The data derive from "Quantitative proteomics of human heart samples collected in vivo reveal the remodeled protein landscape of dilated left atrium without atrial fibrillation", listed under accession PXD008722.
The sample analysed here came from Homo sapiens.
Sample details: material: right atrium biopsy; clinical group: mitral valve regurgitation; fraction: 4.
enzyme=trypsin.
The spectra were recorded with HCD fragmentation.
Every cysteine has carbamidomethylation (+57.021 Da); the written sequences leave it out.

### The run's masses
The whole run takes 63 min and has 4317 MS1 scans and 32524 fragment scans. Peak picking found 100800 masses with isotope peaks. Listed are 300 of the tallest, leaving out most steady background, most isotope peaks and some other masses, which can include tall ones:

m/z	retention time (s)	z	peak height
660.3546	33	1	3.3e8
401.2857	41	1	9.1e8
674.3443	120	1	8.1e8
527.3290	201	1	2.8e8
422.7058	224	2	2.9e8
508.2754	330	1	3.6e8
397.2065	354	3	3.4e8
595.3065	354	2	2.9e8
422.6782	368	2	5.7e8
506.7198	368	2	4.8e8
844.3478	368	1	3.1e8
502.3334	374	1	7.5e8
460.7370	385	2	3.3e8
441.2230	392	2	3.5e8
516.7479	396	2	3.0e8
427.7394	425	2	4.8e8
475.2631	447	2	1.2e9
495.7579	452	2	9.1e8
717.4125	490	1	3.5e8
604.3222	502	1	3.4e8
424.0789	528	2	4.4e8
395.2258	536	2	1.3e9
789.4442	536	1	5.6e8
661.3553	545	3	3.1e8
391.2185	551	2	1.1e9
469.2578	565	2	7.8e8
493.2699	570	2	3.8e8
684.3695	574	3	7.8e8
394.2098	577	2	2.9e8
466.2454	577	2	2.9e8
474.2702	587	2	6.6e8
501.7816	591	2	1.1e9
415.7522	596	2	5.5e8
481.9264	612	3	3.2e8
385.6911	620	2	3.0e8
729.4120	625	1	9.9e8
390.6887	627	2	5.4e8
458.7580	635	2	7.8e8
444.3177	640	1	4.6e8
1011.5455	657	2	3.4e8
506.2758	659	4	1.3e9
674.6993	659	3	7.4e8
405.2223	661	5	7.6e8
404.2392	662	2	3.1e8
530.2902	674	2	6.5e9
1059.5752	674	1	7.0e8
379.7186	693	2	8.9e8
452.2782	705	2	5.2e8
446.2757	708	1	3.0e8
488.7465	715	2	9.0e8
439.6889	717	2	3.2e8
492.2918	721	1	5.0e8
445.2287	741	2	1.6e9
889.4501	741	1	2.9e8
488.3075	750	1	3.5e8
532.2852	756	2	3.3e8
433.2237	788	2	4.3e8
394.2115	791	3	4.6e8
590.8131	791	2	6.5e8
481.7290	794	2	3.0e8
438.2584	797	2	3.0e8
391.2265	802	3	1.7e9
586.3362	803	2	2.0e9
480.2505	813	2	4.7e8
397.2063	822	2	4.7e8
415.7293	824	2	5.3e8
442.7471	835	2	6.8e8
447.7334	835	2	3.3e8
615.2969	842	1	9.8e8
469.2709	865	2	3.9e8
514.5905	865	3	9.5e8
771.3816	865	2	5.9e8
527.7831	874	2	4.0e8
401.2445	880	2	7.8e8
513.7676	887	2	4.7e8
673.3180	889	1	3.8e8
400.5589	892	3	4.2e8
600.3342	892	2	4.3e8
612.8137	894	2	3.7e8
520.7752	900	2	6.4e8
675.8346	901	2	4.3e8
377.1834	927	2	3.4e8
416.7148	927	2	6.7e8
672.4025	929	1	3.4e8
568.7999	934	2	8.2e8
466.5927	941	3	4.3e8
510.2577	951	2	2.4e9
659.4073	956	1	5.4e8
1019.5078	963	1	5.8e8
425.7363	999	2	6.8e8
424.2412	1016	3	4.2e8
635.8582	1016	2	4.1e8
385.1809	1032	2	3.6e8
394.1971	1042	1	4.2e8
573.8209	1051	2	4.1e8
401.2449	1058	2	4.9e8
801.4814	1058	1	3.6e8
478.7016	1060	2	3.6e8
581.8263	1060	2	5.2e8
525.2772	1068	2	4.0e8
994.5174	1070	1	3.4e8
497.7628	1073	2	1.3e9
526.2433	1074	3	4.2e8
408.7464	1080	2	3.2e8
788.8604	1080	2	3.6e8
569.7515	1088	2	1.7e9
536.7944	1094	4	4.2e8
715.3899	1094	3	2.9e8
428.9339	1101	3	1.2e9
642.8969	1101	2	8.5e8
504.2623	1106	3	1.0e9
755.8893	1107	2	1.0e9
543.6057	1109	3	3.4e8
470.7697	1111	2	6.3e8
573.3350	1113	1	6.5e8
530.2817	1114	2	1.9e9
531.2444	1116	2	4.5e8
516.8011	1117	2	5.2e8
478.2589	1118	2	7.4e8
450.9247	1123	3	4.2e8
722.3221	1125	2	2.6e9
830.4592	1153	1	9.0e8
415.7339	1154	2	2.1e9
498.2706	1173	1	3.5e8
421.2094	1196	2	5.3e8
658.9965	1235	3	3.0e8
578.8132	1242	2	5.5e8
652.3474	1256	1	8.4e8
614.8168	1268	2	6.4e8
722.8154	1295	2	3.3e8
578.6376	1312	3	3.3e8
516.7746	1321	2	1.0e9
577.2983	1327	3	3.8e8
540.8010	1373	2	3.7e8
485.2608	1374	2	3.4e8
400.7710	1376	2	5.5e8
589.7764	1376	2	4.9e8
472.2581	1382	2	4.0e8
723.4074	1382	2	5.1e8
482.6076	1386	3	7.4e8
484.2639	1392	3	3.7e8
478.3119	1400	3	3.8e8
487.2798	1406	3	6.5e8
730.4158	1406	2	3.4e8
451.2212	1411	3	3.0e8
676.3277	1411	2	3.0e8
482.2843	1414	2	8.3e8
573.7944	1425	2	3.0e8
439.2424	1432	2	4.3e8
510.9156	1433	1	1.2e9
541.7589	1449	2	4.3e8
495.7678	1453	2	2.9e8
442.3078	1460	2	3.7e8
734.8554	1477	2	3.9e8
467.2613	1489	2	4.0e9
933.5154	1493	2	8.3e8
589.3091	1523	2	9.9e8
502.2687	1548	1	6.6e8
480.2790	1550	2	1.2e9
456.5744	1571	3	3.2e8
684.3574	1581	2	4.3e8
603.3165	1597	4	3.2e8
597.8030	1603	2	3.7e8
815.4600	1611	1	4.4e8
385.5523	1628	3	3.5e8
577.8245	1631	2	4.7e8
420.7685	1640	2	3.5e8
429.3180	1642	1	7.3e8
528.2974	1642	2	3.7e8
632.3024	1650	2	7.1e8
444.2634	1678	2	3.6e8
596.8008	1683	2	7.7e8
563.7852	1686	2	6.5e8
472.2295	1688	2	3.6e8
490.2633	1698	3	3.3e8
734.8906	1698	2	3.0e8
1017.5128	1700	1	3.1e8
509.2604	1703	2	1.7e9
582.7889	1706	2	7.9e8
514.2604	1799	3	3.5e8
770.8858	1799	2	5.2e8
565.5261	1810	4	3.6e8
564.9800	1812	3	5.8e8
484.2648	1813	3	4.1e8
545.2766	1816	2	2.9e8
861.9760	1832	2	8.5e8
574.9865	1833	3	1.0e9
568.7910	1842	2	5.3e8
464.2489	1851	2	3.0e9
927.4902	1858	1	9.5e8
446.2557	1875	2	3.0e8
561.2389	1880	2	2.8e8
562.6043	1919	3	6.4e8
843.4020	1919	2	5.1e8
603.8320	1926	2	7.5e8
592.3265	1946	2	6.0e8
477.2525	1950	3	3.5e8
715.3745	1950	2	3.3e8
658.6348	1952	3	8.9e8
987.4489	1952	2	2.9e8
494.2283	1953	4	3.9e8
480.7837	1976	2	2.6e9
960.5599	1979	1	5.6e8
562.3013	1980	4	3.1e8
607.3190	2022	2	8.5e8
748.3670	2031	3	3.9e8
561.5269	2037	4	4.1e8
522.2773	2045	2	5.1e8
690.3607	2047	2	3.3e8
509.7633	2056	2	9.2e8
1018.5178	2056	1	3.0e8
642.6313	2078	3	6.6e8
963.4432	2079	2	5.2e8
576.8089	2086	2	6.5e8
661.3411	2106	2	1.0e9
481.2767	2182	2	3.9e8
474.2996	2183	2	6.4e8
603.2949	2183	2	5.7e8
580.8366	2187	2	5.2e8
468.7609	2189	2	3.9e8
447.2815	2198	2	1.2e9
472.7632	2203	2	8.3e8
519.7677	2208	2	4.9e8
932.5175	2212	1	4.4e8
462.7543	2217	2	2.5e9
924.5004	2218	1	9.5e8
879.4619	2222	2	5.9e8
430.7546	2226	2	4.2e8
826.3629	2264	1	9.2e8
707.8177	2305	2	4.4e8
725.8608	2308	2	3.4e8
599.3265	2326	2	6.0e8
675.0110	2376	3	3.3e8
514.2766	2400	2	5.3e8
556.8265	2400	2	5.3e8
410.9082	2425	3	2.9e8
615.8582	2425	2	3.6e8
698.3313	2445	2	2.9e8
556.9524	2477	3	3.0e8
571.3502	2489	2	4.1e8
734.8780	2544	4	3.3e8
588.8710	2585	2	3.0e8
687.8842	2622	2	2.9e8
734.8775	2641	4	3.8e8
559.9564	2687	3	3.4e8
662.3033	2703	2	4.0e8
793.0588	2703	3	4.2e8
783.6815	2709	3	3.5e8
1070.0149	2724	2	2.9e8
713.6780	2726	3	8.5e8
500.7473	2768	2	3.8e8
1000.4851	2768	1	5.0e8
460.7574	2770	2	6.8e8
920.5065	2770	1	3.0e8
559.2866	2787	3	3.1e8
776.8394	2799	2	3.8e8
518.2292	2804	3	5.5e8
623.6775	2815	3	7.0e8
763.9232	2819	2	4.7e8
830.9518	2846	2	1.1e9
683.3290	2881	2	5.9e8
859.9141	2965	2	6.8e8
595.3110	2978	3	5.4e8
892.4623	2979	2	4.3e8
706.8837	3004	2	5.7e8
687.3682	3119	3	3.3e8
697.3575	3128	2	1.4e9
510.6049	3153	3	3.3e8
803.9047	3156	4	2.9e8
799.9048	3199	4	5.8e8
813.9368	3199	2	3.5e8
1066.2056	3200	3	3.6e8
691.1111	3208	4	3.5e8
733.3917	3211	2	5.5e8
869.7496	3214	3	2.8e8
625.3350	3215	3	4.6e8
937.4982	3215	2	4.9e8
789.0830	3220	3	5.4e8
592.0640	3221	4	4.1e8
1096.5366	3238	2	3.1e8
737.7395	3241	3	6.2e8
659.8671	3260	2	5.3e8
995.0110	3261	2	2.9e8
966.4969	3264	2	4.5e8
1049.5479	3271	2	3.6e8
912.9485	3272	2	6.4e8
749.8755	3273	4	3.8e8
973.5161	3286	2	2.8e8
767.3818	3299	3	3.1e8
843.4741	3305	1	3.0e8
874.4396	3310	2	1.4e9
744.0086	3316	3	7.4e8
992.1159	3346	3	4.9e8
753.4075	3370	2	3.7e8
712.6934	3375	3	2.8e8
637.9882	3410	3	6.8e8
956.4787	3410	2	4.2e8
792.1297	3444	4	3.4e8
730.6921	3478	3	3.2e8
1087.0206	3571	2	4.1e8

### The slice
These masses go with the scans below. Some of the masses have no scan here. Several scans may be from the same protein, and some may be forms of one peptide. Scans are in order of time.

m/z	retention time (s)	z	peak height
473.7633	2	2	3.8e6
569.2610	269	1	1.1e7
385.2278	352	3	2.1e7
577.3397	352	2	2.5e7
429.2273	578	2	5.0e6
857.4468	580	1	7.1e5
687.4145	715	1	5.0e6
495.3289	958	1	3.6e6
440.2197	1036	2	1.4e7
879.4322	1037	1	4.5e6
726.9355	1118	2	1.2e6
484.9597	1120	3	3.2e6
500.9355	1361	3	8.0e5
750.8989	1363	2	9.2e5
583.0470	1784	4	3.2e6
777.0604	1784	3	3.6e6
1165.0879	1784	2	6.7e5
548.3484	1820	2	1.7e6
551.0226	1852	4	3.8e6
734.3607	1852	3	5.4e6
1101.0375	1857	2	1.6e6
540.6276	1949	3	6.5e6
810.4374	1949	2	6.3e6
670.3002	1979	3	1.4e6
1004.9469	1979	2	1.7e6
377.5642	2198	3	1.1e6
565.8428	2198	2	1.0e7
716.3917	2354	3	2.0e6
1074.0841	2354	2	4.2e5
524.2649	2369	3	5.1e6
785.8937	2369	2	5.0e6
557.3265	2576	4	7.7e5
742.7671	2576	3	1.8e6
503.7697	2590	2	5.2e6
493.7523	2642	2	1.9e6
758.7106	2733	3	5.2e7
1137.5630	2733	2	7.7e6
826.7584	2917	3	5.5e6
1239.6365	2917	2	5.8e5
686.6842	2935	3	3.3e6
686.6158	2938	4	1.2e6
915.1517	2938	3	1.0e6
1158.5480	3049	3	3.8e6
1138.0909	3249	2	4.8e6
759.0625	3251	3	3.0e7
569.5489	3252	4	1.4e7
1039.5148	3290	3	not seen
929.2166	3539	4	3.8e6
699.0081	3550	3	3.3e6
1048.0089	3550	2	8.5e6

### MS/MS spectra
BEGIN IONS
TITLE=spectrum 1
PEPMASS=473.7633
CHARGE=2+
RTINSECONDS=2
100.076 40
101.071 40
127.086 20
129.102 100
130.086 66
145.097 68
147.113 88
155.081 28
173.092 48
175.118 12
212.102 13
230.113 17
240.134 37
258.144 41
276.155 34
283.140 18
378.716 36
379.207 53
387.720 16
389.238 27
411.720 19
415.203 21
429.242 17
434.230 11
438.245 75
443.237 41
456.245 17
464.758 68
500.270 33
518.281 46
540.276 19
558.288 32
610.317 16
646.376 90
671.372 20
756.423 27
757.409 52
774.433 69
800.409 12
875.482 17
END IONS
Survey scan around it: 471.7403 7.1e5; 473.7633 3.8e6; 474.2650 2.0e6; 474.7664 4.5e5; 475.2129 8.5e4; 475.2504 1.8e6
Peptide candidates: {"ATQKEIEK": "99%"}
Protein: Dystrophin (DMD, P11532)
Identified fragments:
  101.071 imm. Q
  129.102 y1-H2O
  130.086 y1-NH3
  145.097 a2
  147.113 y1
  155.081 b2-H2O
  173.092 b2
  212.102 TQ-H2O internal
  230.113 TQ internal
  258.144 y2-H2O
  276.155 y2
  283.140 b3-H2O
  378.716 y6-H2O^2+
  379.207 y6-NH3^2+
  387.720 y6^2+
  389.238 y3
  429.242 b4
  438.245 y7^2+
  464.758 precursor-H2O^2+
  500.270 y4-H2O
  518.281 y4
  540.276 b5-H2O
  558.288 b5
  646.376 y5
  671.372 b6
  756.423 y6-H2O
  757.409 y6-NH3
  774.433 y6
  800.409 b7
  875.482 y7

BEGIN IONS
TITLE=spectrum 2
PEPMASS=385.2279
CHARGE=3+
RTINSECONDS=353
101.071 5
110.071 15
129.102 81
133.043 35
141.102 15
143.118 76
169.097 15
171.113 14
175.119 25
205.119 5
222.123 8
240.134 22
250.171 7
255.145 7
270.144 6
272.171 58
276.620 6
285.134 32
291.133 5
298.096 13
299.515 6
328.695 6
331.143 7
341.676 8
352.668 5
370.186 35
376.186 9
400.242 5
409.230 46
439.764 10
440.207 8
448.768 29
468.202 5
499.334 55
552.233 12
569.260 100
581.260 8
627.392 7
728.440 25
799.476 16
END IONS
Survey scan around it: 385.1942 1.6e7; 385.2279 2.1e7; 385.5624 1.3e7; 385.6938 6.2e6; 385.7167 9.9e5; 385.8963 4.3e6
Peptide candidates: {"EKPATQPVKR": "99%"}
Protein: Dystrophin (DMD, P11532)
Identified fragments:
  101.071 imm. Q
  169.097 b3-H2O^2+
  175.119 y1
  240.134 b2-H2O
  250.171 y4^2+
  270.144 PAT internal
  299.515 y8^3+
  400.242 y7^2+
  439.764 y8-H2O^2+
  448.768 y8^2+
  499.334 y4
  627.392 y5
  728.440 y6
  799.476 y7

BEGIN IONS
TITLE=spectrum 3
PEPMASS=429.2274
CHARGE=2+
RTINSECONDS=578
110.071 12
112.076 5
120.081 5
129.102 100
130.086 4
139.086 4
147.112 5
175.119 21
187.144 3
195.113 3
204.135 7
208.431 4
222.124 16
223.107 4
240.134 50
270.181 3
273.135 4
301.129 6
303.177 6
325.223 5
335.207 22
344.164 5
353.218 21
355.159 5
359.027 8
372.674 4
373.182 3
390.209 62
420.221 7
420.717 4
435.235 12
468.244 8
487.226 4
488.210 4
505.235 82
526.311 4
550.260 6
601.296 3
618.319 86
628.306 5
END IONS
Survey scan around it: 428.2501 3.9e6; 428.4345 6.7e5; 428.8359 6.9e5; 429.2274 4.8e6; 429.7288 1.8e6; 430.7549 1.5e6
Peptide candidates: {"(pyro)-QKLDSQR": "99%"}
Protein: Eukaryotic translation initiation factor 3 subunit D (EIF3D, O15371)
Identified fragments:
  175.119 y1
  222.124 b2-H2O
  223.107 b2-NH3
  240.134 b2
  303.177 y2
  325.223 a3
  335.207 b3-H2O
  353.218 b3
  373.182 y3-NH3
  390.209 y3
  420.221 precursor-H2O^2+
  420.717 precursor-NH3^2+
  468.244 b4
  487.226 y4-H2O
  488.210 y4-NH3
  505.235 y4
  601.296 y5-NH3
  618.319 y5

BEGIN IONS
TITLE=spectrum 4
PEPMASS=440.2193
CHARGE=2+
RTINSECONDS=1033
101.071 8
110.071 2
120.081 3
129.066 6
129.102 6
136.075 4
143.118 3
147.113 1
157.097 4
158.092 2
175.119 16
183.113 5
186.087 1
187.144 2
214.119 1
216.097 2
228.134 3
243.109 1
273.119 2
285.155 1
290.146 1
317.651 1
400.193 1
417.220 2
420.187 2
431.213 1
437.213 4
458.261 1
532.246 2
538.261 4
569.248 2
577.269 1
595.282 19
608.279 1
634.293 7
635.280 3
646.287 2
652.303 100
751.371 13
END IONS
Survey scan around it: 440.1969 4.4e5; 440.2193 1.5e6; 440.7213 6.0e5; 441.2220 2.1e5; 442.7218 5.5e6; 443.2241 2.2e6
Peptide candidates: {"GAVGGTFDR": "99%"}
Protein: Bifunctional coenzyme A synthase (COASY, Q13057)
Identified fragments:
  101.071 a2
  120.081 imm. F
  129.066 b2
  129.102 VG-CO internal
  157.097 VG internal
  158.092 y1-NH3
  175.119 y1
  214.119 VGG internal
  216.097 GGT internal
  228.134 b3
  273.119 y2-NH3
  285.155 b4
  290.146 y2
  317.651 y6-H2O^2+
  420.187 y3-NH3
  431.213 precursor-H2O^2+
  437.213 y3
  538.261 y4
  577.269 y5-H2O
  595.282 y5
  634.293 y6-H2O
  635.280 y6-NH3
  652.303 y6
  751.371 y7

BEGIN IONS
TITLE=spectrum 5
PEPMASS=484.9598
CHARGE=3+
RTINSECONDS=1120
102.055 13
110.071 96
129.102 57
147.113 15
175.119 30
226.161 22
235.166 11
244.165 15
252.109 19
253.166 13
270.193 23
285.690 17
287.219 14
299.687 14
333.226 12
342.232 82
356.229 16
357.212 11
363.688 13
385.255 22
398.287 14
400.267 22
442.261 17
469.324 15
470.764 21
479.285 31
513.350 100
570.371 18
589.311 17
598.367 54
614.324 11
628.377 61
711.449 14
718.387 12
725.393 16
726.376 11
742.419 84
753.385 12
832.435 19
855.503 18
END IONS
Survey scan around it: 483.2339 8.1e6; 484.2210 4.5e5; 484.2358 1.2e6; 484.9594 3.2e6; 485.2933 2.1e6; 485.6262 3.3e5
Peptide candidates: {"RLKAELNDIRPK": "99%"}
Protein: Dystrophin (DMD, P11532)
Identified fragments:
  102.055 imm. E
  129.102 y1-H2O
  147.113 y1
  226.161 b4-H2O^2+
  235.166 b4^2+
  244.165 y2
  253.166 b2-NH3
  270.193 b2
  299.687 b5^2+
  356.229 b6^2+
  398.287 b3
  400.267 y3
  469.324 b4
  470.764 b8^2+
  479.285 precursor-NH3^3+
  513.350 y4
  570.371 a5
  598.367 b5
  628.377 y5
  711.449 b6
  725.393 y6-NH3
  742.419 y6
  855.503 y7

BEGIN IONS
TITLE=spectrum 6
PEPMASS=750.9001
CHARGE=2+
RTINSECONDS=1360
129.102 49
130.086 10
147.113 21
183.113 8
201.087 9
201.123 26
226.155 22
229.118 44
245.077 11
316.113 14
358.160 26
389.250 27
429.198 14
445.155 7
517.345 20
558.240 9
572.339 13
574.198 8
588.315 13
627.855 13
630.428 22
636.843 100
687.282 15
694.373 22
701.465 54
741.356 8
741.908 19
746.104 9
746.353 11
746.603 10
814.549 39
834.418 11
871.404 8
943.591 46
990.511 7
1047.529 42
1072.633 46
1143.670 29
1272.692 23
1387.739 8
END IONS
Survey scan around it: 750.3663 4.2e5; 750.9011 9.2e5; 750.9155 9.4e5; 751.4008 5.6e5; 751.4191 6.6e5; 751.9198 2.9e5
Peptide candidates: {"EVPKGGVTEISAADK": "90%"}
Protein: Xaa-Pro aminopeptidase 1 (XPNPEP1, Q9NQW7)
Identified fragments:
  129.102 y1-H2O
  130.086 y1-NH3
  147.113 y1
  201.123 a2
  229.118 b2
  588.315 y12^2+
  636.843 y13^2+
  834.418 y8
  990.511 y10
  1047.529 y11

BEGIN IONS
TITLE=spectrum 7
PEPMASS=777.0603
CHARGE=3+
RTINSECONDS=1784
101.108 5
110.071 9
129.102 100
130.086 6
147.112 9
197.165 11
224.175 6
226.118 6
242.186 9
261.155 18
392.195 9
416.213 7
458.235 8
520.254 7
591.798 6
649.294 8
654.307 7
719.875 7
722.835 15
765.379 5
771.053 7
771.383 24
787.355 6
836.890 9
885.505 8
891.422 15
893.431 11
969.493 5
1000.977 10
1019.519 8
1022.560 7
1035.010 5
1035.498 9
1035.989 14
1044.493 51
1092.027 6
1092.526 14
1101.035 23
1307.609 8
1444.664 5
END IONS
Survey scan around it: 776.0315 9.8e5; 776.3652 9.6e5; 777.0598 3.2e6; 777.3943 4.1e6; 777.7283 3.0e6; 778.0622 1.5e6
Peptide candidates: {"KLSSQLVEHCQKLEEQMNK": "99%"}
Protein: Dystrophin (DMD, P11532)
Identified fragments:
  101.108 a1
  110.071 imm. H
  129.102 y1-H2O
  130.086 y1-NH3
  147.112 y1
  224.175 b2-H2O
  242.186 b2
  261.155 y2
  392.195 y3
  416.213 LSSQ internal
  520.254 y4
  591.798 b10^2+
  649.294 y5
  654.307 y10^2+
  719.875 b12^2+
  722.835 y11^2+
  771.053 precursor-H2O^3+
  771.383 precursor-NH3^3+
  787.355 y12^2+
  836.890 y13^2+
  885.505 b8
  891.422 y7
  893.431 y14^2+
  969.493 b16^2+
  1000.977 y16^2+
  1019.519 y8
  1022.560 b9
  1035.010 b17^2+
  1035.498 y17-H2O^2+
  1035.989 y17-NH3^2+
  1044.493 y17^2+
  1092.027 b18^2+
  1092.526 y18-NH3^2+
  1101.035 y18^2+
  1307.609 y10
  1444.664 y11

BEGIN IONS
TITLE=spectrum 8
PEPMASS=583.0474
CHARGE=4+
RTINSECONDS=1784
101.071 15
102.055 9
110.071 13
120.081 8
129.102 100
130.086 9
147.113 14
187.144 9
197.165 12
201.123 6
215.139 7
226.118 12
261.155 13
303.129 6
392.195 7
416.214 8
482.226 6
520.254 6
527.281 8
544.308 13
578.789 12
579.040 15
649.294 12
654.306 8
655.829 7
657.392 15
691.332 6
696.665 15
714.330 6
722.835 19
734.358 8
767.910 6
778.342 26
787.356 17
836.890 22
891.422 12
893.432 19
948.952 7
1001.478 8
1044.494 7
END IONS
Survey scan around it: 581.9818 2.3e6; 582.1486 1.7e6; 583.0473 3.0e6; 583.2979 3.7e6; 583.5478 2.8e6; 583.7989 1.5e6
The same neutral mass as scan 7, at another charge and at about the same time. Shared peaks include that scan's y5, y7, y10^2+, y11^2+, y12^2+, y13^2+, y14^2+ and y17^2+.
Peptide candidates: {"KLSSQLVEHCQKLEEQMNK": "99%"}
Protein: Dystrophin (DMD, P11532)
Identified fragments:
  101.071 imm. Q
  102.055 imm. E
  110.071 imm. H
  129.102 y1-H2O
  130.086 y1-NH3
  147.113 y1
  201.123 LS internal
  261.155 y2
  303.129 SSQ internal
  392.195 y3
  416.214 LSSQ internal
  482.226 y11^3+
  520.254 y4
  527.281 b5-NH3
  544.308 b5
  578.789 precursor-NH3^4+
  579.040 precursor-NH3^4+ isotope
  649.294 y5
  654.306 y10^2+
  655.829 b11^2+
  657.392 b6
  696.665 y17^3+
  722.835 y11^2+
  734.358 y18^3+
  767.910 b13-NH3^2+
  778.342 y6
  787.356 y12^2+
  836.890 y13^2+
  891.422 y7
  893.432 y14^2+
  948.952 y15-NH3^2+
  1044.494 y17^2+

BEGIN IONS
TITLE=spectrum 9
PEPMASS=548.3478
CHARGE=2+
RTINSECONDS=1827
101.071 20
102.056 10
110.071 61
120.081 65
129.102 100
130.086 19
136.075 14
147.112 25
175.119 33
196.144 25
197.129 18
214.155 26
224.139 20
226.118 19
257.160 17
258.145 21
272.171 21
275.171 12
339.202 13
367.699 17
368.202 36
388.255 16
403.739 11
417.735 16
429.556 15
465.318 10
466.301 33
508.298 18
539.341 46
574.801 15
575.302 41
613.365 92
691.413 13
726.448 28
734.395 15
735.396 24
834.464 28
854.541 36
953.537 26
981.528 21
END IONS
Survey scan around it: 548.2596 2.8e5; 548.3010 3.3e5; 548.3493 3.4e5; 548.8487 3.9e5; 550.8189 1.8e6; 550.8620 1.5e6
Peptide candidates: {"QLKLPQIQK": "99%"}
Protein: Charged multivesicular body protein 2a (CHMP2A, O43633)
Identified fragments:
  101.071 a1
  129.102 y1-H2O
  130.086 y1-NH3
  147.112 y1
  214.155 a2
  224.139 b2-H2O
  257.160 y2-H2O
  258.145 y2-NH3
  275.171 y2
  339.202 LPQ internal
  388.255 y3
  465.318 b4-H2O
  466.301 b4-NH3
  539.341 precursor-H2O^2+
  613.365 y5
  691.413 b6-NH3
  726.448 y6
  854.541 y7

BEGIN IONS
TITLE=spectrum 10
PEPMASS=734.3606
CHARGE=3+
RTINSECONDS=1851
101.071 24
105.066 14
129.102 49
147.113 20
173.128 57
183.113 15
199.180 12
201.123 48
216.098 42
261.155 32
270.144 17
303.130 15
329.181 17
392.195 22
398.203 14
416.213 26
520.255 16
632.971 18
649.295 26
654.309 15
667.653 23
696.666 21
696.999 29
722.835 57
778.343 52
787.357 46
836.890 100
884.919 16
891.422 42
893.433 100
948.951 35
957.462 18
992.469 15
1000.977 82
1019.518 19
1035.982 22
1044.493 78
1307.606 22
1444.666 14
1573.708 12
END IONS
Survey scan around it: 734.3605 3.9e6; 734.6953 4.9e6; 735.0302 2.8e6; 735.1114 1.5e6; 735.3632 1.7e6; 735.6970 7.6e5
Relative to scan 7, this peptide measures about 128.10 Da lighter. Shared peaks include that scan's y10^2+, y11, y11^2+, y12^2+, y13^2+, y14^2+, y16^2+ and y17^2+.
Peptide candidates: {"LSSQLVEHCQKLEEQMNK": "99%"}
Protein: Dystrophin (DMD, P11532)
Identified fragments:
  101.071 imm. Q
  129.102 y1-H2O
  147.113 y1
  173.128 a2
  183.113 b2-H2O
  201.123 b2
  216.098 SQ internal
  261.155 y2
  270.144 b3-H2O
  303.130 SSQ internal
  329.181 SQL internal
  392.195 y3
  398.203 b4-H2O
  416.213 b4
  520.255 y4
  649.295 y5
  654.309 y10^2+
  667.653 y16^3+
  696.666 y17^3+
  696.999 y17^3+ isotope
  722.835 y11^2+
  778.343 y6
  787.357 y12^2+
  836.890 y13^2+
  884.919 y14-NH3^2+
  891.422 y7
  893.433 y14^2+
  948.951 y15-NH3^2+
  957.462 y15^2+
  992.469 y16-NH3^2+
  1000.977 y16^2+
  1019.518 y8
  1035.982 y17-NH3^2+
  1044.493 y17^2+
  1307.606 y10
  1444.666 y11
  1573.708 y12

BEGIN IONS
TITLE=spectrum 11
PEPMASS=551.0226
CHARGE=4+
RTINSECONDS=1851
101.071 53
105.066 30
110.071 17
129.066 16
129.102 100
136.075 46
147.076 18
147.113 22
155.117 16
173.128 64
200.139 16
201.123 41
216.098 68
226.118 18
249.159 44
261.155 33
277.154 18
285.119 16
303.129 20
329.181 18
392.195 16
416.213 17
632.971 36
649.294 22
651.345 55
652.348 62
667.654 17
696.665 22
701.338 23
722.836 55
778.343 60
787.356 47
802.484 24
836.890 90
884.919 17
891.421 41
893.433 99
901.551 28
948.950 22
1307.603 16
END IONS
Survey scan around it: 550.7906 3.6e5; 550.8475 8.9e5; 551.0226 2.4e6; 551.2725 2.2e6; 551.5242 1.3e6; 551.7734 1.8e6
Same neutral mass as scan 10, in a different charge state and at about the same time. The peaks in common include scan 10's y7, y10, y11^2+, y12^2+, y13^2+, y14^2+, y16^3+ and y17^3+.
Peptide candidates: {"LSSQLVEHCQKLEEQMNK": "99%"}
Protein: Dystrophin (DMD, P11532)
Identified fragments:
  101.071 imm. Q
  110.071 imm. H
  129.102 y1-H2O
  147.113 y1
  173.128 a2
  201.123 b2
  216.098 SQ internal
  261.155 y2
  285.119 SSQ-H2O internal
  303.129 SSQ internal
  329.181 SQL internal
  392.195 y3
  416.213 b4
  649.294 y5
  667.654 y16^3+
  696.665 y17^3+
  722.836 y11^2+
  778.343 y6
  787.356 y12^2+
  836.890 y13^2+
  884.919 y14-NH3^2+
  891.421 y7
  893.433 y14^2+
  948.950 y15-NH3^2+
  1307.603 y10

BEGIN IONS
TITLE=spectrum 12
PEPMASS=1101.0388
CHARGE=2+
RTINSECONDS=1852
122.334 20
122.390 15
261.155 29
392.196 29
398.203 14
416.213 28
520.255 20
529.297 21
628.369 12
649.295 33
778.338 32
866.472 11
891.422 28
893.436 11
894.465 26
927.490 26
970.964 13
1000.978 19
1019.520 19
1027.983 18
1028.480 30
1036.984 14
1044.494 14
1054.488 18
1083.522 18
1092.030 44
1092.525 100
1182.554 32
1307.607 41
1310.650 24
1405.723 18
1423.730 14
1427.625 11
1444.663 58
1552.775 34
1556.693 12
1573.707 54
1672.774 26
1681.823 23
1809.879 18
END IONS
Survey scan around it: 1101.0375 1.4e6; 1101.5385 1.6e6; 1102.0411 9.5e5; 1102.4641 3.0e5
Same neutral mass as scan 11, at another charge and at about the same time. Recurring here: that scan's b4, y2, y3, y5, y6, y7, y10 and y14^2+.
Peptide candidates: {"LSSQLVEHCQKLEEQMNK": "99%"}
Protein: Dystrophin (DMD, P11532)
Identified fragments:
  261.155 y2
  392.196 y3
  398.203 b4-H2O
  416.213 b4
  520.255 y4
  529.297 b5
  628.369 b6
  649.295 y5
  778.338 y6
  866.472 a8
  891.422 y7
  893.436 y14^2+
  894.465 b8
  970.964 b16^2+
  1000.978 y16^2+
  1019.520 y8
  1027.983 b17^2+
  1028.480 b17^2+ isotope
  1044.494 y17^2+
  1054.488 b9
  1092.030 precursor-H2O^2+
  1092.525 precursor-NH3^2+
  1182.554 b10
  1307.607 y10
  1310.650 b11
  1405.723 b12-H2O
  1423.730 b12
  1427.625 y11-NH3
  1444.663 y11
  1552.775 b13
  1556.693 y12-NH3
  1573.707 y12
  1672.774 y13
  1681.823 b14
  1809.879 b15

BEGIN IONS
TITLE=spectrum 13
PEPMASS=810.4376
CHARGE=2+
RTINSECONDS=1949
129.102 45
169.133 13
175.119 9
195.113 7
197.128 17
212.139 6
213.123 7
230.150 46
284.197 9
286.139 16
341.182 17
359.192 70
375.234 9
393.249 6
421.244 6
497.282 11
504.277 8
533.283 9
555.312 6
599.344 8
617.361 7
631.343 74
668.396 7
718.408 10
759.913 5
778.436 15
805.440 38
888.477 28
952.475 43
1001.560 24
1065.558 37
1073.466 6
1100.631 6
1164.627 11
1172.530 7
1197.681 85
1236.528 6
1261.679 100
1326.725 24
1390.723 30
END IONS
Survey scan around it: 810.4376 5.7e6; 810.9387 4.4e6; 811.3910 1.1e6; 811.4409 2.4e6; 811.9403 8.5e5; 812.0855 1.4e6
Peptide candidates: {"TKEPVIM(ox)STLETVR": "99%"}
Protein: Dystrophin (DMD, P11532)
Identified fragments:
  169.133 PV-CO internal
  175.119 y1
  197.128 PV internal
  212.139 b2-H2O
  213.123 b2-NH3
  230.150 b2
  341.182 b3-H2O
  359.192 b3
  375.234 y3
  504.277 y4
  533.283 y9^2+
  555.312 b5
  599.344 y5-H2O
  617.361 y5
  631.343 y11^2+
  668.396 b6
  718.408 y6
  759.913 y13^2+
  778.436 precursor-CH4SO^2+
  805.440 y7
  888.477 y8-CH4SO
  952.475 y8
  1001.560 y9-CH4SO
  1065.558 y9
  1100.631 y10-CH4SO
  1164.627 y10
  1197.681 y11-CH4SO
  1261.679 y11
  1326.725 y12-CH4SO
  1390.723 y12

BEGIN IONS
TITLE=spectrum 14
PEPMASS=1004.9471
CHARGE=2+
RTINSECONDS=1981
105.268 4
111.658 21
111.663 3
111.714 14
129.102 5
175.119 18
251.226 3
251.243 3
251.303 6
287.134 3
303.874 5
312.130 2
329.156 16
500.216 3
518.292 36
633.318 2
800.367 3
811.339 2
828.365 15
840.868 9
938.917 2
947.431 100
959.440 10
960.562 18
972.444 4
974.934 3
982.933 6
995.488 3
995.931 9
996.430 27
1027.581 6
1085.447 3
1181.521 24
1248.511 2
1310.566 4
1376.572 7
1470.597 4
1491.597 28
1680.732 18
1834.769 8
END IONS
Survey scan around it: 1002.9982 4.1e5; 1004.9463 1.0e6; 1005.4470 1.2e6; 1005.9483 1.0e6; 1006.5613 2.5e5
Peptide candidates: {"DGRPLCEPCYQDTLER": "99%"}
Protein: Filamin-binding LIM protein 1 (FBLIM1, Q8WUP2)
Identified fragments:
  175.119 y1
  287.134 y2-NH3
  312.130 b3-NH3
  329.156 b3
  500.216 PLCE internal
  518.292 y4
  633.318 y5
  800.367 a7
  811.339 b7-NH3
  828.365 b7
  840.868 y13^2+
  938.917 y15-NH3^2+
  947.431 y15^2+
  995.931 precursor-H2O^2+
  996.430 precursor-NH3^2+
  1085.447 b9
  1181.521 y9
  1248.511 b10
  1310.566 y10
  1376.572 b11
  1470.597 y11
  1491.597 b12
  1680.732 y13
  1834.769 b15

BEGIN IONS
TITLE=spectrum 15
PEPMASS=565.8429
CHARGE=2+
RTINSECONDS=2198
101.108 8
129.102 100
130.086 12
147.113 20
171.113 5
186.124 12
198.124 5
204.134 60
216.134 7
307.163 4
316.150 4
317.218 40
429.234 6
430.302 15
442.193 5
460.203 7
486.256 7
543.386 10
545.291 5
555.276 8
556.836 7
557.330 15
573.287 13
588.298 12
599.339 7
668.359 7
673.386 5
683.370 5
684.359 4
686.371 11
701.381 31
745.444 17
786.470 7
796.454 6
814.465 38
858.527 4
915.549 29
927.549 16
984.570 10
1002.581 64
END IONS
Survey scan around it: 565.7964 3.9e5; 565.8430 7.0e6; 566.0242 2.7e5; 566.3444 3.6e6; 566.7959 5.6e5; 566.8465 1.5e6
Peptide candidates: {"KSGLSDIILGK": "99%"}
Protein: Epidermal growth factor receptor substrate 15-like 1 (EPS15L1, Q9UBC2)
Identified fragments:
  101.108 a1
  129.102 y1-H2O
  130.086 y1-NH3
  147.113 y1
  171.113 GL internal
  186.124 y2-H2O
  198.124 b2-H2O
  204.134 y2
  216.134 b2
  316.150 LSD internal
  317.218 y3
  429.234 LSDI internal
  430.302 y4
  543.386 y5
  556.836 precursor-H2O^2+
  557.330 precursor-NH3^2+
  588.298 b6
  673.386 a7
  683.370 b7-H2O
  684.359 b7-NH3
  701.381 b7
  745.444 y7
  786.470 a8
  796.454 b8-H2O
  814.465 b8
  858.527 y8
  915.549 y9
  927.549 b9
  984.570 b10
  1002.581 y10

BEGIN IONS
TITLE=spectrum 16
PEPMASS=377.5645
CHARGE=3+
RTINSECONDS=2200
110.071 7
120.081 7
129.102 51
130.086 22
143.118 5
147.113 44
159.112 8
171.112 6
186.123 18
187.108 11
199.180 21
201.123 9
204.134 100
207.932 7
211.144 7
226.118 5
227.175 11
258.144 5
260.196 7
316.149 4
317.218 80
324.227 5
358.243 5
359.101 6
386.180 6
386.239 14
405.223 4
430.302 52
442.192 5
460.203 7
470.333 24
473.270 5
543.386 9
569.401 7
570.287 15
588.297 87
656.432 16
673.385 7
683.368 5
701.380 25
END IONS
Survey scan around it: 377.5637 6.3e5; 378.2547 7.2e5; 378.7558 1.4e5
Same neutral mass as scan 15, in a different charge state and at about the same time. Shared peaks include scan 15's b6, b7, y1, y2, y3, y4 and y5.
Peptide candidates: {"KSGLSDIILGK": "99%"}
Protein: Epidermal growth factor receptor substrate 15-like 1 (EPS15L1, Q9UBC2)
Identified fragments:
  129.102 y1-H2O
  130.086 y1-NH3
  143.118 GL-CO internal
  147.113 y1
  159.112 y3^2+
  171.112 GL internal
  186.123 y2-H2O
  187.108 y2-NH3
  199.180 II-CO internal
  201.123 LS internal
  204.134 y2
  227.175 II internal
  258.144 SGL internal
  316.149 LSD internal
  317.218 y3
  358.243 a4
  386.239 b4
  430.302 y4
  473.270 b5
  543.386 y5
  570.287 b6-H2O
  588.297 b6
  673.385 a7
  683.368 b7-H2O
  701.380 b7

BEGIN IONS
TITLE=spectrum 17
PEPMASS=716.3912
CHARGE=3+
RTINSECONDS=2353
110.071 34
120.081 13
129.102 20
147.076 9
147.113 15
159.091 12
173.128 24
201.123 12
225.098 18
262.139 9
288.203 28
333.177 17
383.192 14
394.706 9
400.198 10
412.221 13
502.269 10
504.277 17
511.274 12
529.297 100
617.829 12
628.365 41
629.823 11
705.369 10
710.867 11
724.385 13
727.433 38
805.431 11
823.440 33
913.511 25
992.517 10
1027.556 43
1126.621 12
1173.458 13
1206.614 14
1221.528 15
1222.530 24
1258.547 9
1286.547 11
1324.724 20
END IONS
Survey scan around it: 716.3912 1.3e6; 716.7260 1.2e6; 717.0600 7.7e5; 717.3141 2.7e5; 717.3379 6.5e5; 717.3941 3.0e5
Peptide candidates: {"HSLKQTQPTVNWVVPVADK": "99%"}
Protein: Epidermal growth factor receptor substrate 15-like 1 (EPS15L1, Q9UBC2)
Identified fragments:
  110.071 imm. H
  129.102 y1-H2O
  147.113 y1
  159.091 imm. W
  173.128 SL-CO internal
  201.123 SL internal
  225.098 b2
  262.139 y2
  333.177 y3
  383.192 PVAD internal
  400.198 VNW internal
  412.221 b7^2+
  502.269 b9-H2O^2+
  511.274 b9^2+
  529.297 y5
  617.829 b11^2+
  628.365 y6
  710.867 b12^2+
  727.433 y7
  805.431 b7-H2O
  823.440 b7
  913.511 y8
  992.517 b18-NH3^2+
  1027.556 y9
  1126.621 y10
  1324.724 y12

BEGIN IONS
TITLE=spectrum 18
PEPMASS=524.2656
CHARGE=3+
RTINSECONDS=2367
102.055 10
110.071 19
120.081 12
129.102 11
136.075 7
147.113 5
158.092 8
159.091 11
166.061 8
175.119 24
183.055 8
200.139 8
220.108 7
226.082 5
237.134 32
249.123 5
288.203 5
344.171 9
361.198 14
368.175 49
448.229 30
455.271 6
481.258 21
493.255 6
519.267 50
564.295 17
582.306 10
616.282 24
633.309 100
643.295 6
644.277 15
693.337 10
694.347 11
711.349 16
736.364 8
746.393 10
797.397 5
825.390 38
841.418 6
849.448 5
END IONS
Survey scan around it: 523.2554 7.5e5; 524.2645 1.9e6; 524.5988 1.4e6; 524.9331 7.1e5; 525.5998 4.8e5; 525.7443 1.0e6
Peptide candidates: {"VHMITENINASWR": "99%"}
Protein: Dystrophin (DMD, P11532)
Identified fragments:
  102.055 imm. E
  110.071 imm. H
  158.092 y1-NH3
  159.091 imm. W
  175.119 y1
  237.134 b2
  344.171 y2-NH3
  361.198 y2
  368.175 b3
  448.229 y3
  481.258 b4
  519.267 y4
  564.295 b5-H2O
  582.306 b5
  616.282 y5-NH3
  633.309 y5
  693.337 b6-H2O
  711.349 b6
  736.364 y12^2+
  746.393 y6
  797.397 a7
  825.390 b7

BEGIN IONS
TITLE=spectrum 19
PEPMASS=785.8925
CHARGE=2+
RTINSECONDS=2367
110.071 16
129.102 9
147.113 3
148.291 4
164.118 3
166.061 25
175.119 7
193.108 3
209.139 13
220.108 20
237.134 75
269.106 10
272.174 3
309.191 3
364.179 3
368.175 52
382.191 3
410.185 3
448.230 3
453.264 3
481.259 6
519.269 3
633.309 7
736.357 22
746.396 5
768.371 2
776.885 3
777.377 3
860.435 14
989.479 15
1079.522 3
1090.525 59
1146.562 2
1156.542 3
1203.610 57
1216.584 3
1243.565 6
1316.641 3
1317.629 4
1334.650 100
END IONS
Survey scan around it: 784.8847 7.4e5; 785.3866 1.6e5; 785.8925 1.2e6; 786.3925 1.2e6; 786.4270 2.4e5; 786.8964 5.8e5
The same neutral mass as scan 18, in a different charge state and at about the same time. The peaks in common include scan 18's b3, b4, y1, y3, y4, y5, y6 and y12^2+.
Peptide candidates: {"VHMITENINASWR": "99%"}
Protein: Dystrophin (DMD, P11532)
Identified fragments:
  110.071 imm. H
  175.119 y1
  209.139 a2
  237.134 b2
  269.106 HM internal
  368.175 b3
  382.191 HMI internal
  448.230 y3
  453.264 a4
  481.259 b4
  519.269 y4
  633.309 y5
  736.357 y12^2+
  746.396 y6
  776.885 precursor-H2O^2+
  777.377 precursor-NH3^2+
  860.435 y7
  989.479 y8
  1090.525 y9
  1203.610 y10
  1316.641 y11-H2O
  1317.629 y11-NH3
  1334.650 y11

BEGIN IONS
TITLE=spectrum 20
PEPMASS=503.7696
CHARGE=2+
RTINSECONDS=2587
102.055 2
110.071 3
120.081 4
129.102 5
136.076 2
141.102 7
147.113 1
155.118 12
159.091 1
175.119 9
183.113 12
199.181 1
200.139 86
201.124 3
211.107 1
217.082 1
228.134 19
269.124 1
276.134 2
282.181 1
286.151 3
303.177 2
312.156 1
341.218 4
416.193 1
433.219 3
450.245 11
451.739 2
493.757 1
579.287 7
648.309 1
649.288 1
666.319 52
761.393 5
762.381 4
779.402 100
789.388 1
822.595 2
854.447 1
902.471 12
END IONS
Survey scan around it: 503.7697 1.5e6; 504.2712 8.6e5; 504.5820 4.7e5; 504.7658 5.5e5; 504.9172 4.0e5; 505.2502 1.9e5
Peptide candidates: {"NILSEFQR": "99%"}
Protein: Dystrophin (DMD, P11532)
Identified fragments:
  102.055 imm. E
  120.081 imm. F
  175.119 y1
  183.113 LS-H2O internal
  200.139 a2
  201.124 LS internal
  211.107 b2-NH3
  217.082 SE internal
  228.134 b2
  276.134 FQ internal
  286.151 y2-NH3
  303.177 y2
  341.218 b3
  433.219 y3-NH3
  450.245 y3
  579.287 y4
  648.309 y5-H2O
  649.288 y5-NH3
  666.319 y5
  761.393 y6-H2O
  762.381 y6-NH3
  779.402 y6

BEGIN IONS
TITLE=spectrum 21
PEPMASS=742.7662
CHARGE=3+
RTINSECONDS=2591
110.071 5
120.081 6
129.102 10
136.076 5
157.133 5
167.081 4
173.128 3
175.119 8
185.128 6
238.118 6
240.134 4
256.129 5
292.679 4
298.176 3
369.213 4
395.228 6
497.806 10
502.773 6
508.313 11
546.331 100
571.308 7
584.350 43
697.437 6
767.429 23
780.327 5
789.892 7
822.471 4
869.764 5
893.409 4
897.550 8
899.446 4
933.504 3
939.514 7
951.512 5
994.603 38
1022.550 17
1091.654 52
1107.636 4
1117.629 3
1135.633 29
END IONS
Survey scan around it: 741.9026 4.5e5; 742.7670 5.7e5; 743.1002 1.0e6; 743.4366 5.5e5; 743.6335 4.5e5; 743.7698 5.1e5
Peptide candidates: {"ALEKEPVPSALPPSLIPPSKR": "99%"}
Protein: Epidermal growth factor receptor substrate 15-like 1 (EPS15L1, Q9UBC2)
Identified fragments:
  157.133 a2
  175.119 y1
  185.128 b2
  238.118 PSA-H2O internal
  256.129 PSA internal
  292.679 y5^2+
  298.176 PSL internal
  369.213 PSAL internal
  395.228 LPPS internal
  497.806 y9^2+
  502.773 b10-H2O^2+
  508.313 PPSLI internal
  546.331 y10^2+
  571.308 b5
  584.350 y5
  697.437 y6
  767.429 b7
  897.550 y8
  933.504 b9-H2O
  951.512 b9
  994.603 y9
  1022.550 b10
  1091.654 y10
  1107.636 a11
  1117.629 b11-H2O
  1135.633 b11

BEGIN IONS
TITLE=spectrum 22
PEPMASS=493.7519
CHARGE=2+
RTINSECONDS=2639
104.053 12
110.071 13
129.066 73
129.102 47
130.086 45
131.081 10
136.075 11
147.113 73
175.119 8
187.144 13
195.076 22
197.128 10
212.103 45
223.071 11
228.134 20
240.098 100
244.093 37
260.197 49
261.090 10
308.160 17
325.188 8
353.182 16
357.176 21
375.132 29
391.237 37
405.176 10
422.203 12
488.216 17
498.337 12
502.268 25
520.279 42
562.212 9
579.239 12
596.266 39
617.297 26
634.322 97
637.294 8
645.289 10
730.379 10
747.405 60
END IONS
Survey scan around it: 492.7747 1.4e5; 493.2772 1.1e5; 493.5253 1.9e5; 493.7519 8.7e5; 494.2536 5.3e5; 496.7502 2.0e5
Peptide candidates: {"(pyro)-QQLNEMLK": "99%"}
Protein: Dystrophin (DMD, P11532)
Identified fragments:
  104.053 imm. M
  129.102 y1-H2O
  130.086 y1-NH3
  147.113 y1
  212.103 a2
  223.071 b2-NH3
  228.134 LN internal
  240.098 b2
  244.093 NE internal
  260.197 y2
  261.090 EM internal
  325.188 a3
  353.182 b3
  357.176 LNE internal
  375.132 NEM internal
  391.237 y3
  488.216 LNEM internal
  502.268 y4-H2O
  520.279 y4
  579.239 b5-NH3
  596.266 b5
  617.297 y5-NH3
  634.322 y5
  730.379 y6-NH3
  747.405 y6

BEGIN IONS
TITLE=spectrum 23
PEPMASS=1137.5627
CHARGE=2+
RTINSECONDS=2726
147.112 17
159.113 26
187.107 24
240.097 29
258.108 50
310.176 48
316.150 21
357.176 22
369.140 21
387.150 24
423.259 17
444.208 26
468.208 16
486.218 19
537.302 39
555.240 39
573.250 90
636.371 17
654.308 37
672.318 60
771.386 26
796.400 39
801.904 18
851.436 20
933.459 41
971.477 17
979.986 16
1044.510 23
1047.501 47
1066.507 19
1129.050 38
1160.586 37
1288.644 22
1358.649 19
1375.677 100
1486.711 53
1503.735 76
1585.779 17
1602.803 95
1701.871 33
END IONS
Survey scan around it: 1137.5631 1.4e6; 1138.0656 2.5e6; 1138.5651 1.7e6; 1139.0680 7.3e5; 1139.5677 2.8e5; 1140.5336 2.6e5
Peptide candidates: {"SVEQEVVQSQLNHCVNLYK": "99%"}
Protein: Dystrophin (DMD, P11532)
Identified fragments:
  147.112 y1
  159.113 a2
  187.107 b2
  240.097 EQ-H2O internal
  258.108 EQ internal
  310.176 y2
  316.150 b3
  357.176 VEQ internal
  369.140 EQE-H2O internal
  387.150 EQE internal
  423.259 y3
  444.208 b4
  486.218 VEQE internal
  537.302 y4
  555.240 b5-H2O
  573.250 b5
  636.371 y5
  654.308 b6-H2O
  672.318 b6
  771.386 b7
  796.400 y6
  801.904 y13^2+
  851.436 y14^2+
  933.459 y7
  971.477 y16-NH3^2+
  979.986 y16^2+
  1044.510 y17^2+
  1047.501 y8
  1129.050 precursor-NH3^2+
  1160.586 y9
  1288.644 y10
  1358.649 y11-NH3
  1375.677 y11
  1486.711 y12-NH3
  1503.735 y12
  1585.779 y13-NH3
  1602.803 y13
  1701.871 y14

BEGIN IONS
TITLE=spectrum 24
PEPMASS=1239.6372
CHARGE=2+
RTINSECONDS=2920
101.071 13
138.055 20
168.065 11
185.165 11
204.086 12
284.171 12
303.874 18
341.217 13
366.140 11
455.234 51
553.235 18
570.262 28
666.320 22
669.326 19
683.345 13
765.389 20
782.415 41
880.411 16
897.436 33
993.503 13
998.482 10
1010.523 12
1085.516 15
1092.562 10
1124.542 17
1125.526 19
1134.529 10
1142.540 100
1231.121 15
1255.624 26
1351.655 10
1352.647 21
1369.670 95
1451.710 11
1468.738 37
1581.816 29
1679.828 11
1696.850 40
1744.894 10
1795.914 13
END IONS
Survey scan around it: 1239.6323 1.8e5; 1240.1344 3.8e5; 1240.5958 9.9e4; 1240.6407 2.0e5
Peptide candidates: {"VLQNNNVDLVNIGSTDIVDGNHK": "99%"}
Protein: Dystrophin (DMD, P11532)
Identified fragments:
  101.071 imm. Q
  185.165 a2
  284.171 y2
  341.217 b3
  455.234 y4
  553.235 y5-NH3
  570.262 y5
  666.320 b6-NH3
  669.326 y6
  683.345 b6
  765.389 b7-NH3
  782.415 b7
  880.411 b8-NH3
  897.436 b8
  993.503 b9-NH3
  998.482 y9
  1010.523 b9
  1085.516 y10
  1092.562 b10-NH3
  1142.540 y11
  1231.121 precursor-NH3^2+
  1255.624 y12
  1351.655 y13-H2O
  1352.647 y13-NH3
  1369.670 y13
  1451.710 y14-NH3
  1468.738 y14
  1581.816 b15
  1679.828 b16-NH3
  1696.850 b16
  1795.914 y17

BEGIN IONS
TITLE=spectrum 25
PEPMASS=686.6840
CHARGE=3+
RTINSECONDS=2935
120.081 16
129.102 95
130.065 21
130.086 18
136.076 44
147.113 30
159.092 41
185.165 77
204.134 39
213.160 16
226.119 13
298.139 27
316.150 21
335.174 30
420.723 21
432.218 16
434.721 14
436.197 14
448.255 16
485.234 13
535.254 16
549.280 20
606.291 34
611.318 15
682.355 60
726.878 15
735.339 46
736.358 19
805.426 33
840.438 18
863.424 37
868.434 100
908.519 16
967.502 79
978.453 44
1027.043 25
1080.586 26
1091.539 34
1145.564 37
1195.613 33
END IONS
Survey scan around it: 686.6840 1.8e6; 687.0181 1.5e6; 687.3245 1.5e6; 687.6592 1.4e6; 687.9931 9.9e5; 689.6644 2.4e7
Peptide candidates: {"KELETLTTNYQWLCTR isolated at M+2": "55%"}
Protein: Dystrophin (DMD, P11532), if the peptide is right
Identified fragments:
  136.076 imm. Y
  159.092 imm. W
  432.218 y6^2+
  436.197 y3
  549.280 y4
  863.424 y6

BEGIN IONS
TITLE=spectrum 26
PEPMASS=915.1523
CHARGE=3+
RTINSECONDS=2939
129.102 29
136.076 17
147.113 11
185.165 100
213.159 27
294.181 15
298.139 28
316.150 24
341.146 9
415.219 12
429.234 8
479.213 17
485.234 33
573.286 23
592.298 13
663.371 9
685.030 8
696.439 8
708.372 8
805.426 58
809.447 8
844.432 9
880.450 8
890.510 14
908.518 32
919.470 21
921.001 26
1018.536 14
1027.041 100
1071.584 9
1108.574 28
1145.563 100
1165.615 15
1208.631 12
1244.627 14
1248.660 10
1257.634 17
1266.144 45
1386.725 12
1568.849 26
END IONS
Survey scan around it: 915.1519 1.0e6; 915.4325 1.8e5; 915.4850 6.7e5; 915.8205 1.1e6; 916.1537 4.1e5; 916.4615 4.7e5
Peptide candidates: {"LVN(deam)SLYPDGSKPVKVPENPPSMVFK": "99%"}
Protein: Transgelin (TAGLN, Q01995)
Identified fragments:
  129.102 y1-H2O
  136.076 imm. Y
  147.113 y1
  185.165 a2
  213.159 b2
  294.181 y2
  298.139 N(deam)SL-H2O internal
  316.150 N(deam)SL internal
  341.146 PEN internal
  415.219 b4
  479.213 N(deam)SLY internal
  485.234 PDGSK internal
  573.286 y10^2+
  708.372 y6
  805.426 y7
  844.432 y23^3+
  919.470 y8
  921.001 y17^2+
  1018.536 b19^2+
  1027.041 y19^2+
  1108.574 y20^2+
  1145.563 y10
  1208.631 y22^2+
  1244.627 y11
  1257.634 y23-NH3^2+
  1266.144 y23^2+
  1568.849 y14

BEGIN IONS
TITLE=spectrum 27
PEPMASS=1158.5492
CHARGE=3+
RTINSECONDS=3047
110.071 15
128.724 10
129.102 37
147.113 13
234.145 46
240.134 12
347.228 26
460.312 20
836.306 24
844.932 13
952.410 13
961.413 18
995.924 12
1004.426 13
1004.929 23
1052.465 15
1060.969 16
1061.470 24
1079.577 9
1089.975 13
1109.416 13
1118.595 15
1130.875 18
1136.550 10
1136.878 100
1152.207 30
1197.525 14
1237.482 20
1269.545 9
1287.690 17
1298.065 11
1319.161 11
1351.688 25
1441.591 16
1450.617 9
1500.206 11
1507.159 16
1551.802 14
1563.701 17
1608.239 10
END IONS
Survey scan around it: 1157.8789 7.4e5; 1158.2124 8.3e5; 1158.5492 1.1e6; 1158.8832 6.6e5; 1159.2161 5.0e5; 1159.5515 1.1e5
Peptide candidates: unknown

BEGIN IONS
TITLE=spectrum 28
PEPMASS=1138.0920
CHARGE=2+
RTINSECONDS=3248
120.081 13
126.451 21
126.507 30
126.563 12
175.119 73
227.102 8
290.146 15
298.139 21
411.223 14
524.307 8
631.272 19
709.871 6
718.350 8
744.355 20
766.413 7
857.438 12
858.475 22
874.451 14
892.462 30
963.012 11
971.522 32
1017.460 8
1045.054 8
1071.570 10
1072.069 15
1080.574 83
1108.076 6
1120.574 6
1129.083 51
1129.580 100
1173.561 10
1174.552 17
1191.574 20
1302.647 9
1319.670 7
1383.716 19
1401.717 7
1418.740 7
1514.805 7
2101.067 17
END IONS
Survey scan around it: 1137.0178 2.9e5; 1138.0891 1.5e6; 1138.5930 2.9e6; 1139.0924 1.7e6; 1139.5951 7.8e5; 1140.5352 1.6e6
Peptide candidates: {"DAFPEAIIVKPSDIFGREDR": "99%"}
Protein: NADH dehydrogenase [ubiquinone] 1 alpha subcomplex subunit 9, mitochondrial (NDUFA9, Q16795)
Identified fragments:
  120.081 imm. F
  175.119 y1
  227.102 PE internal
  290.146 y2
  298.139 PEA internal
  411.223 PEAI internal
  524.307 PEAII internal
  631.272 b6
  709.871 y12^2+
  744.355 b7
  766.413 y13^2+
  857.438 b8
  858.475 y15^2+
  874.451 y7-H2O
  892.462 y7
  963.012 y17-NH3^2+
  971.522 y17^2+
  1045.054 y18^2+
  1071.570 y19-H2O^2+
  1072.069 y19-NH3^2+
  1080.574 y19^2+
  1129.083 precursor-H2O^2+
  1129.580 precursor-NH3^2+
  1173.561 y10-H2O
  1174.552 y10-NH3
  1191.574 y10
  1302.647 y11-NH3
  1319.670 y11
  1383.716 b13
  1401.717 y12-NH3
  1418.740 y12
  1514.805 y13-NH3
  2101.067 b19

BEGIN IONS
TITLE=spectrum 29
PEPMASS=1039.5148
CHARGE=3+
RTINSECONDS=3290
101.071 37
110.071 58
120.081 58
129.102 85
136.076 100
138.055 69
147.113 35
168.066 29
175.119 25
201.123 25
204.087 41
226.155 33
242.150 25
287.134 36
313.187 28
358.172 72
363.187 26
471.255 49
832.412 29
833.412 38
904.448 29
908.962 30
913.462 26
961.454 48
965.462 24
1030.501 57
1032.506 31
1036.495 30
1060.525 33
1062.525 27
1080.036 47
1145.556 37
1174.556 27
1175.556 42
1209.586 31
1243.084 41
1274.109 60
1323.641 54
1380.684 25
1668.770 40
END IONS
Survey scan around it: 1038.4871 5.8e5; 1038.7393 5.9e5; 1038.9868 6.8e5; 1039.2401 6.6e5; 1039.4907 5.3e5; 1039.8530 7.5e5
Peptide candidates: {"SAQALVEQMVNEGVNADSIKQASEQLNSR": "90%"}
Protein: Dystrophin (DMD, P11532)
Identified fragments:
  101.071 imm. Q
  175.119 y1
  287.134 b3
  313.187 QAL internal
  358.172 b4
  471.255 b5
  833.412 y7
  904.448 y8
  908.962 y17^2+
  1030.501 y19^2+
  1032.506 y9
  1080.036 y20^2+
  1145.556 y21^2+
  1209.586 y22^2+
  1274.109 y23^2+
  1323.641 y24^2+

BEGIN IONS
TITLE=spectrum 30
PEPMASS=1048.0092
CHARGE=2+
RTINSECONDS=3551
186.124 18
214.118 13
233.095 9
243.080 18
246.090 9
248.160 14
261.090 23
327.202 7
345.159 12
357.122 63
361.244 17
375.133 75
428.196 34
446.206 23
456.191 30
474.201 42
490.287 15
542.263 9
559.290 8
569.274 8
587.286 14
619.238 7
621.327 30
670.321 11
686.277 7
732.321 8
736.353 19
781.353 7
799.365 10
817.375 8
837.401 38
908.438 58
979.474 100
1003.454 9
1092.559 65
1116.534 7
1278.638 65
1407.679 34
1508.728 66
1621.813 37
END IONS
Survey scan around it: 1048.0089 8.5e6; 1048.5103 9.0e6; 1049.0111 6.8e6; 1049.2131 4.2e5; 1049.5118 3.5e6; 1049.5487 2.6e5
Peptide candidates: {"EMNVLTEWLAATDMELTK": "99%"}
Protein: Dystrophin (DMD, P11532)
Identified fragments:
  186.124 NV-CO internal
  214.118 NV internal
  233.095 a2
  243.080 b2-H2O
  246.090 MN internal
  248.160 y2
  261.090 b2
  327.202 NVL internal
  345.159 MNV internal
  357.122 b3-H2O
  361.244 y3
  375.133 b3
  446.206 a4
  456.191 b4-H2O
  474.201 b4
  490.287 y4
  559.290 a5
  569.274 b5-H2O
  587.286 b5
  621.327 y5
  670.321 b6-H2O
  736.353 y6
  799.365 b7-H2O
  817.375 b7
  837.401 y7
  908.438 y8
  979.474 y9
  1003.454 b8
  1092.559 y10
  1116.534 b9
  1278.638 y11
  1407.679 y12
  1508.728 y13
  1621.813 y14

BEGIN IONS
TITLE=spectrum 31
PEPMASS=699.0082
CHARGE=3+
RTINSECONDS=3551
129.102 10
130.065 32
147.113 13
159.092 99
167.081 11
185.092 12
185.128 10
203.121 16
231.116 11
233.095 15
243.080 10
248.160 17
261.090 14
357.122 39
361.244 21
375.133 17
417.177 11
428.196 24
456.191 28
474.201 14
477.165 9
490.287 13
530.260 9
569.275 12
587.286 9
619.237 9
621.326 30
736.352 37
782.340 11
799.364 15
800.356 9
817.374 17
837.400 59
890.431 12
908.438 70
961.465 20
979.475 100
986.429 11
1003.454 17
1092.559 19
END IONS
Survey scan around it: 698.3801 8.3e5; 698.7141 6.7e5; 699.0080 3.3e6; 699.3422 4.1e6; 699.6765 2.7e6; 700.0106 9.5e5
Same neutral mass as scan 30, in a different charge state and at about the same time. Shared peaks include scan 30's y3, y4, y5, y6, y7, y8, y9 and y10.
Peptide candidates: {"EMNVLTEWLAATDMELTK": "99%"}
Protein: Dystrophin (DMD, P11532)
Identified fragments:
  129.102 y1-H2O
  147.113 y1
  159.092 imm. W
  185.128 LA internal
  233.095 a2
  243.080 b2-H2O
  248.160 y2
  261.090 b2
  357.122 b3-H2O
  361.244 y3
  375.133 b3
  417.177 TEW internal
  456.191 b4-H2O
  474.201 b4
  477.165 TDME internal
  490.287 y4
  530.260 LTEW internal
  569.275 b5-H2O
  587.286 b5
  621.326 y5
  736.352 y6
  799.364 b7-H2O
  800.356 b7-NH3
  817.374 b7
  837.400 y7
  890.431 y8-H2O
  908.438 y8
  961.465 y9-H2O
  979.475 y9
  986.429 b8-NH3
  1003.454 b8
  1092.559 y10

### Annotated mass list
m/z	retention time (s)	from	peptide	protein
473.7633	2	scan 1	ATQKEIEK	DMD
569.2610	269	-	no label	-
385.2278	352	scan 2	EKPATQPVKR	DMD
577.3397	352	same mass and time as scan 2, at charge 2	EKPATQPVKR	DMD
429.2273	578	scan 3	(pyro)-QKLDSQR	EIF3D
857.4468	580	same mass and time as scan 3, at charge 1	(pyro)-QKLDSQR	EIF3D
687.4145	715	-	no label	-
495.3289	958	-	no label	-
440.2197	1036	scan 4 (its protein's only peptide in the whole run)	GAVGGTFDR	COASY (rests on one peptide)
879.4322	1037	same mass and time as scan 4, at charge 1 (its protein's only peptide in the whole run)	GAVGGTFDR	COASY (rests on one peptide)
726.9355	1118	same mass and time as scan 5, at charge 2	RLKAELNDIRPK	DMD
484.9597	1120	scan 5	RLKAELNDIRPK	DMD
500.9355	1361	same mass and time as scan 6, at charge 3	EVPKGGVTEISAADK	XPNPEP1
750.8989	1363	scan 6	EVPKGGVTEISAADK	XPNPEP1
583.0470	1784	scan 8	KLSSQLVEHCQKLEEQMNK	DMD
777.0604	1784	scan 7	KLSSQLVEHCQKLEEQMNK	DMD
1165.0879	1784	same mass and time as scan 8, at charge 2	KLSSQLVEHCQKLEEQMNK	DMD
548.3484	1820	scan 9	QLKLPQIQK	CHMP2A
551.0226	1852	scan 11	LSSQLVEHCQKLEEQMNK	DMD
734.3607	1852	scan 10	LSSQLVEHCQKLEEQMNK	DMD
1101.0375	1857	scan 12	LSSQLVEHCQKLEEQMNK	DMD
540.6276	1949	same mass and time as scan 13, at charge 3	TKEPVIM(ox)STLETVR	DMD
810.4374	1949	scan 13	TKEPVIM(ox)STLETVR	DMD
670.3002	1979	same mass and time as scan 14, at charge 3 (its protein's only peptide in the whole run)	DGRPLCEPCYQDTLER	FBLIM1 (rests on one peptide)
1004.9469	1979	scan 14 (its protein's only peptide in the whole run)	DGRPLCEPCYQDTLER	FBLIM1 (rests on one peptide)
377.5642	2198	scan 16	KSGLSDIILGK	EPS15L1
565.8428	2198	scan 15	KSGLSDIILGK	EPS15L1
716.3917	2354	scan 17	HSLKQTQPTVNWVVPVADK	EPS15L1
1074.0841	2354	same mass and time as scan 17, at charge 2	HSLKQTQPTVNWVVPVADK	EPS15L1
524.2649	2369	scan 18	VHMITENINASWR	DMD
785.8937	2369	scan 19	VHMITENINASWR	DMD
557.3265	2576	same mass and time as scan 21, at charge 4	ALEKEPVPSALPPSLIPPSKR	EPS15L1
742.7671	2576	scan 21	ALEKEPVPSALPPSLIPPSKR	EPS15L1
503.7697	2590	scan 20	NILSEFQR	DMD
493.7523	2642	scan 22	(pyro)-QQLNEMLK	DMD
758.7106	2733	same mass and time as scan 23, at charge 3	SVEQEVVQSQLNHCVNLYK	DMD
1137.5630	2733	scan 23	SVEQEVVQSQLNHCVNLYK	DMD
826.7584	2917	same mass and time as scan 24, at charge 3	VLQNNNVDLVNIGSTDIVDGNHK	DMD
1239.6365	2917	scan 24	VLQNNNVDLVNIGSTDIVDGNHK	DMD
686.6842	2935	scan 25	KELETLTTNYQWLCTR isolated at M+2 (uncertain)	DMD, if the peptide is right
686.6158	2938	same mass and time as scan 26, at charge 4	LVN(deam)SLYPDGSKPVKVPENPPSMVFK	TAGLN
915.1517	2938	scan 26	LVN(deam)SLYPDGSKPVKVPENPPSMVFK	TAGLN
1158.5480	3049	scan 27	no label	-
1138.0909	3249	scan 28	DAFPEAIIVKPSDIFGREDR	NDUFA9
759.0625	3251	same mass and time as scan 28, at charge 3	DAFPEAIIVKPSDIFGREDR	NDUFA9
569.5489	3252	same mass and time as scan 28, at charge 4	DAFPEAIIVKPSDIFGREDR	NDUFA9
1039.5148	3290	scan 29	SAQALVEQMVNEGVNADSIKQASEQLNSR	DMD
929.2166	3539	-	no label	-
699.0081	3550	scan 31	EMNVLTEWLAATDMELTK	DMD
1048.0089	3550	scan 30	EMNVLTEWLAATDMELTK	DMD

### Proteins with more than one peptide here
- Scans 1, 2, 5, 7, 8, 10, 11, 12, 13, 18, 19, 20, 22, 23, 24, 29, 30 and 31: 13 peptides of Dystrophin (DMD, P11532). These scans cover residues 83-105, 783-811, 1031-1049, 1492-1510, 1579-1596, 1616-1623, 1719-1730, 2211-2218, 2392-2401, 2573-2580, 2659-2671 and 2857-2870 of its 3685 residues. Scan 25 may belong here too.
- Scans 15, 16, 17 and 21: 3 peptides of Epidermal growth factor receptor substrate 15-like 1 (EPS15L1, Q9UBC2). These scans cover residues 45-55, 194-214 and 258-276 of its 864 residues.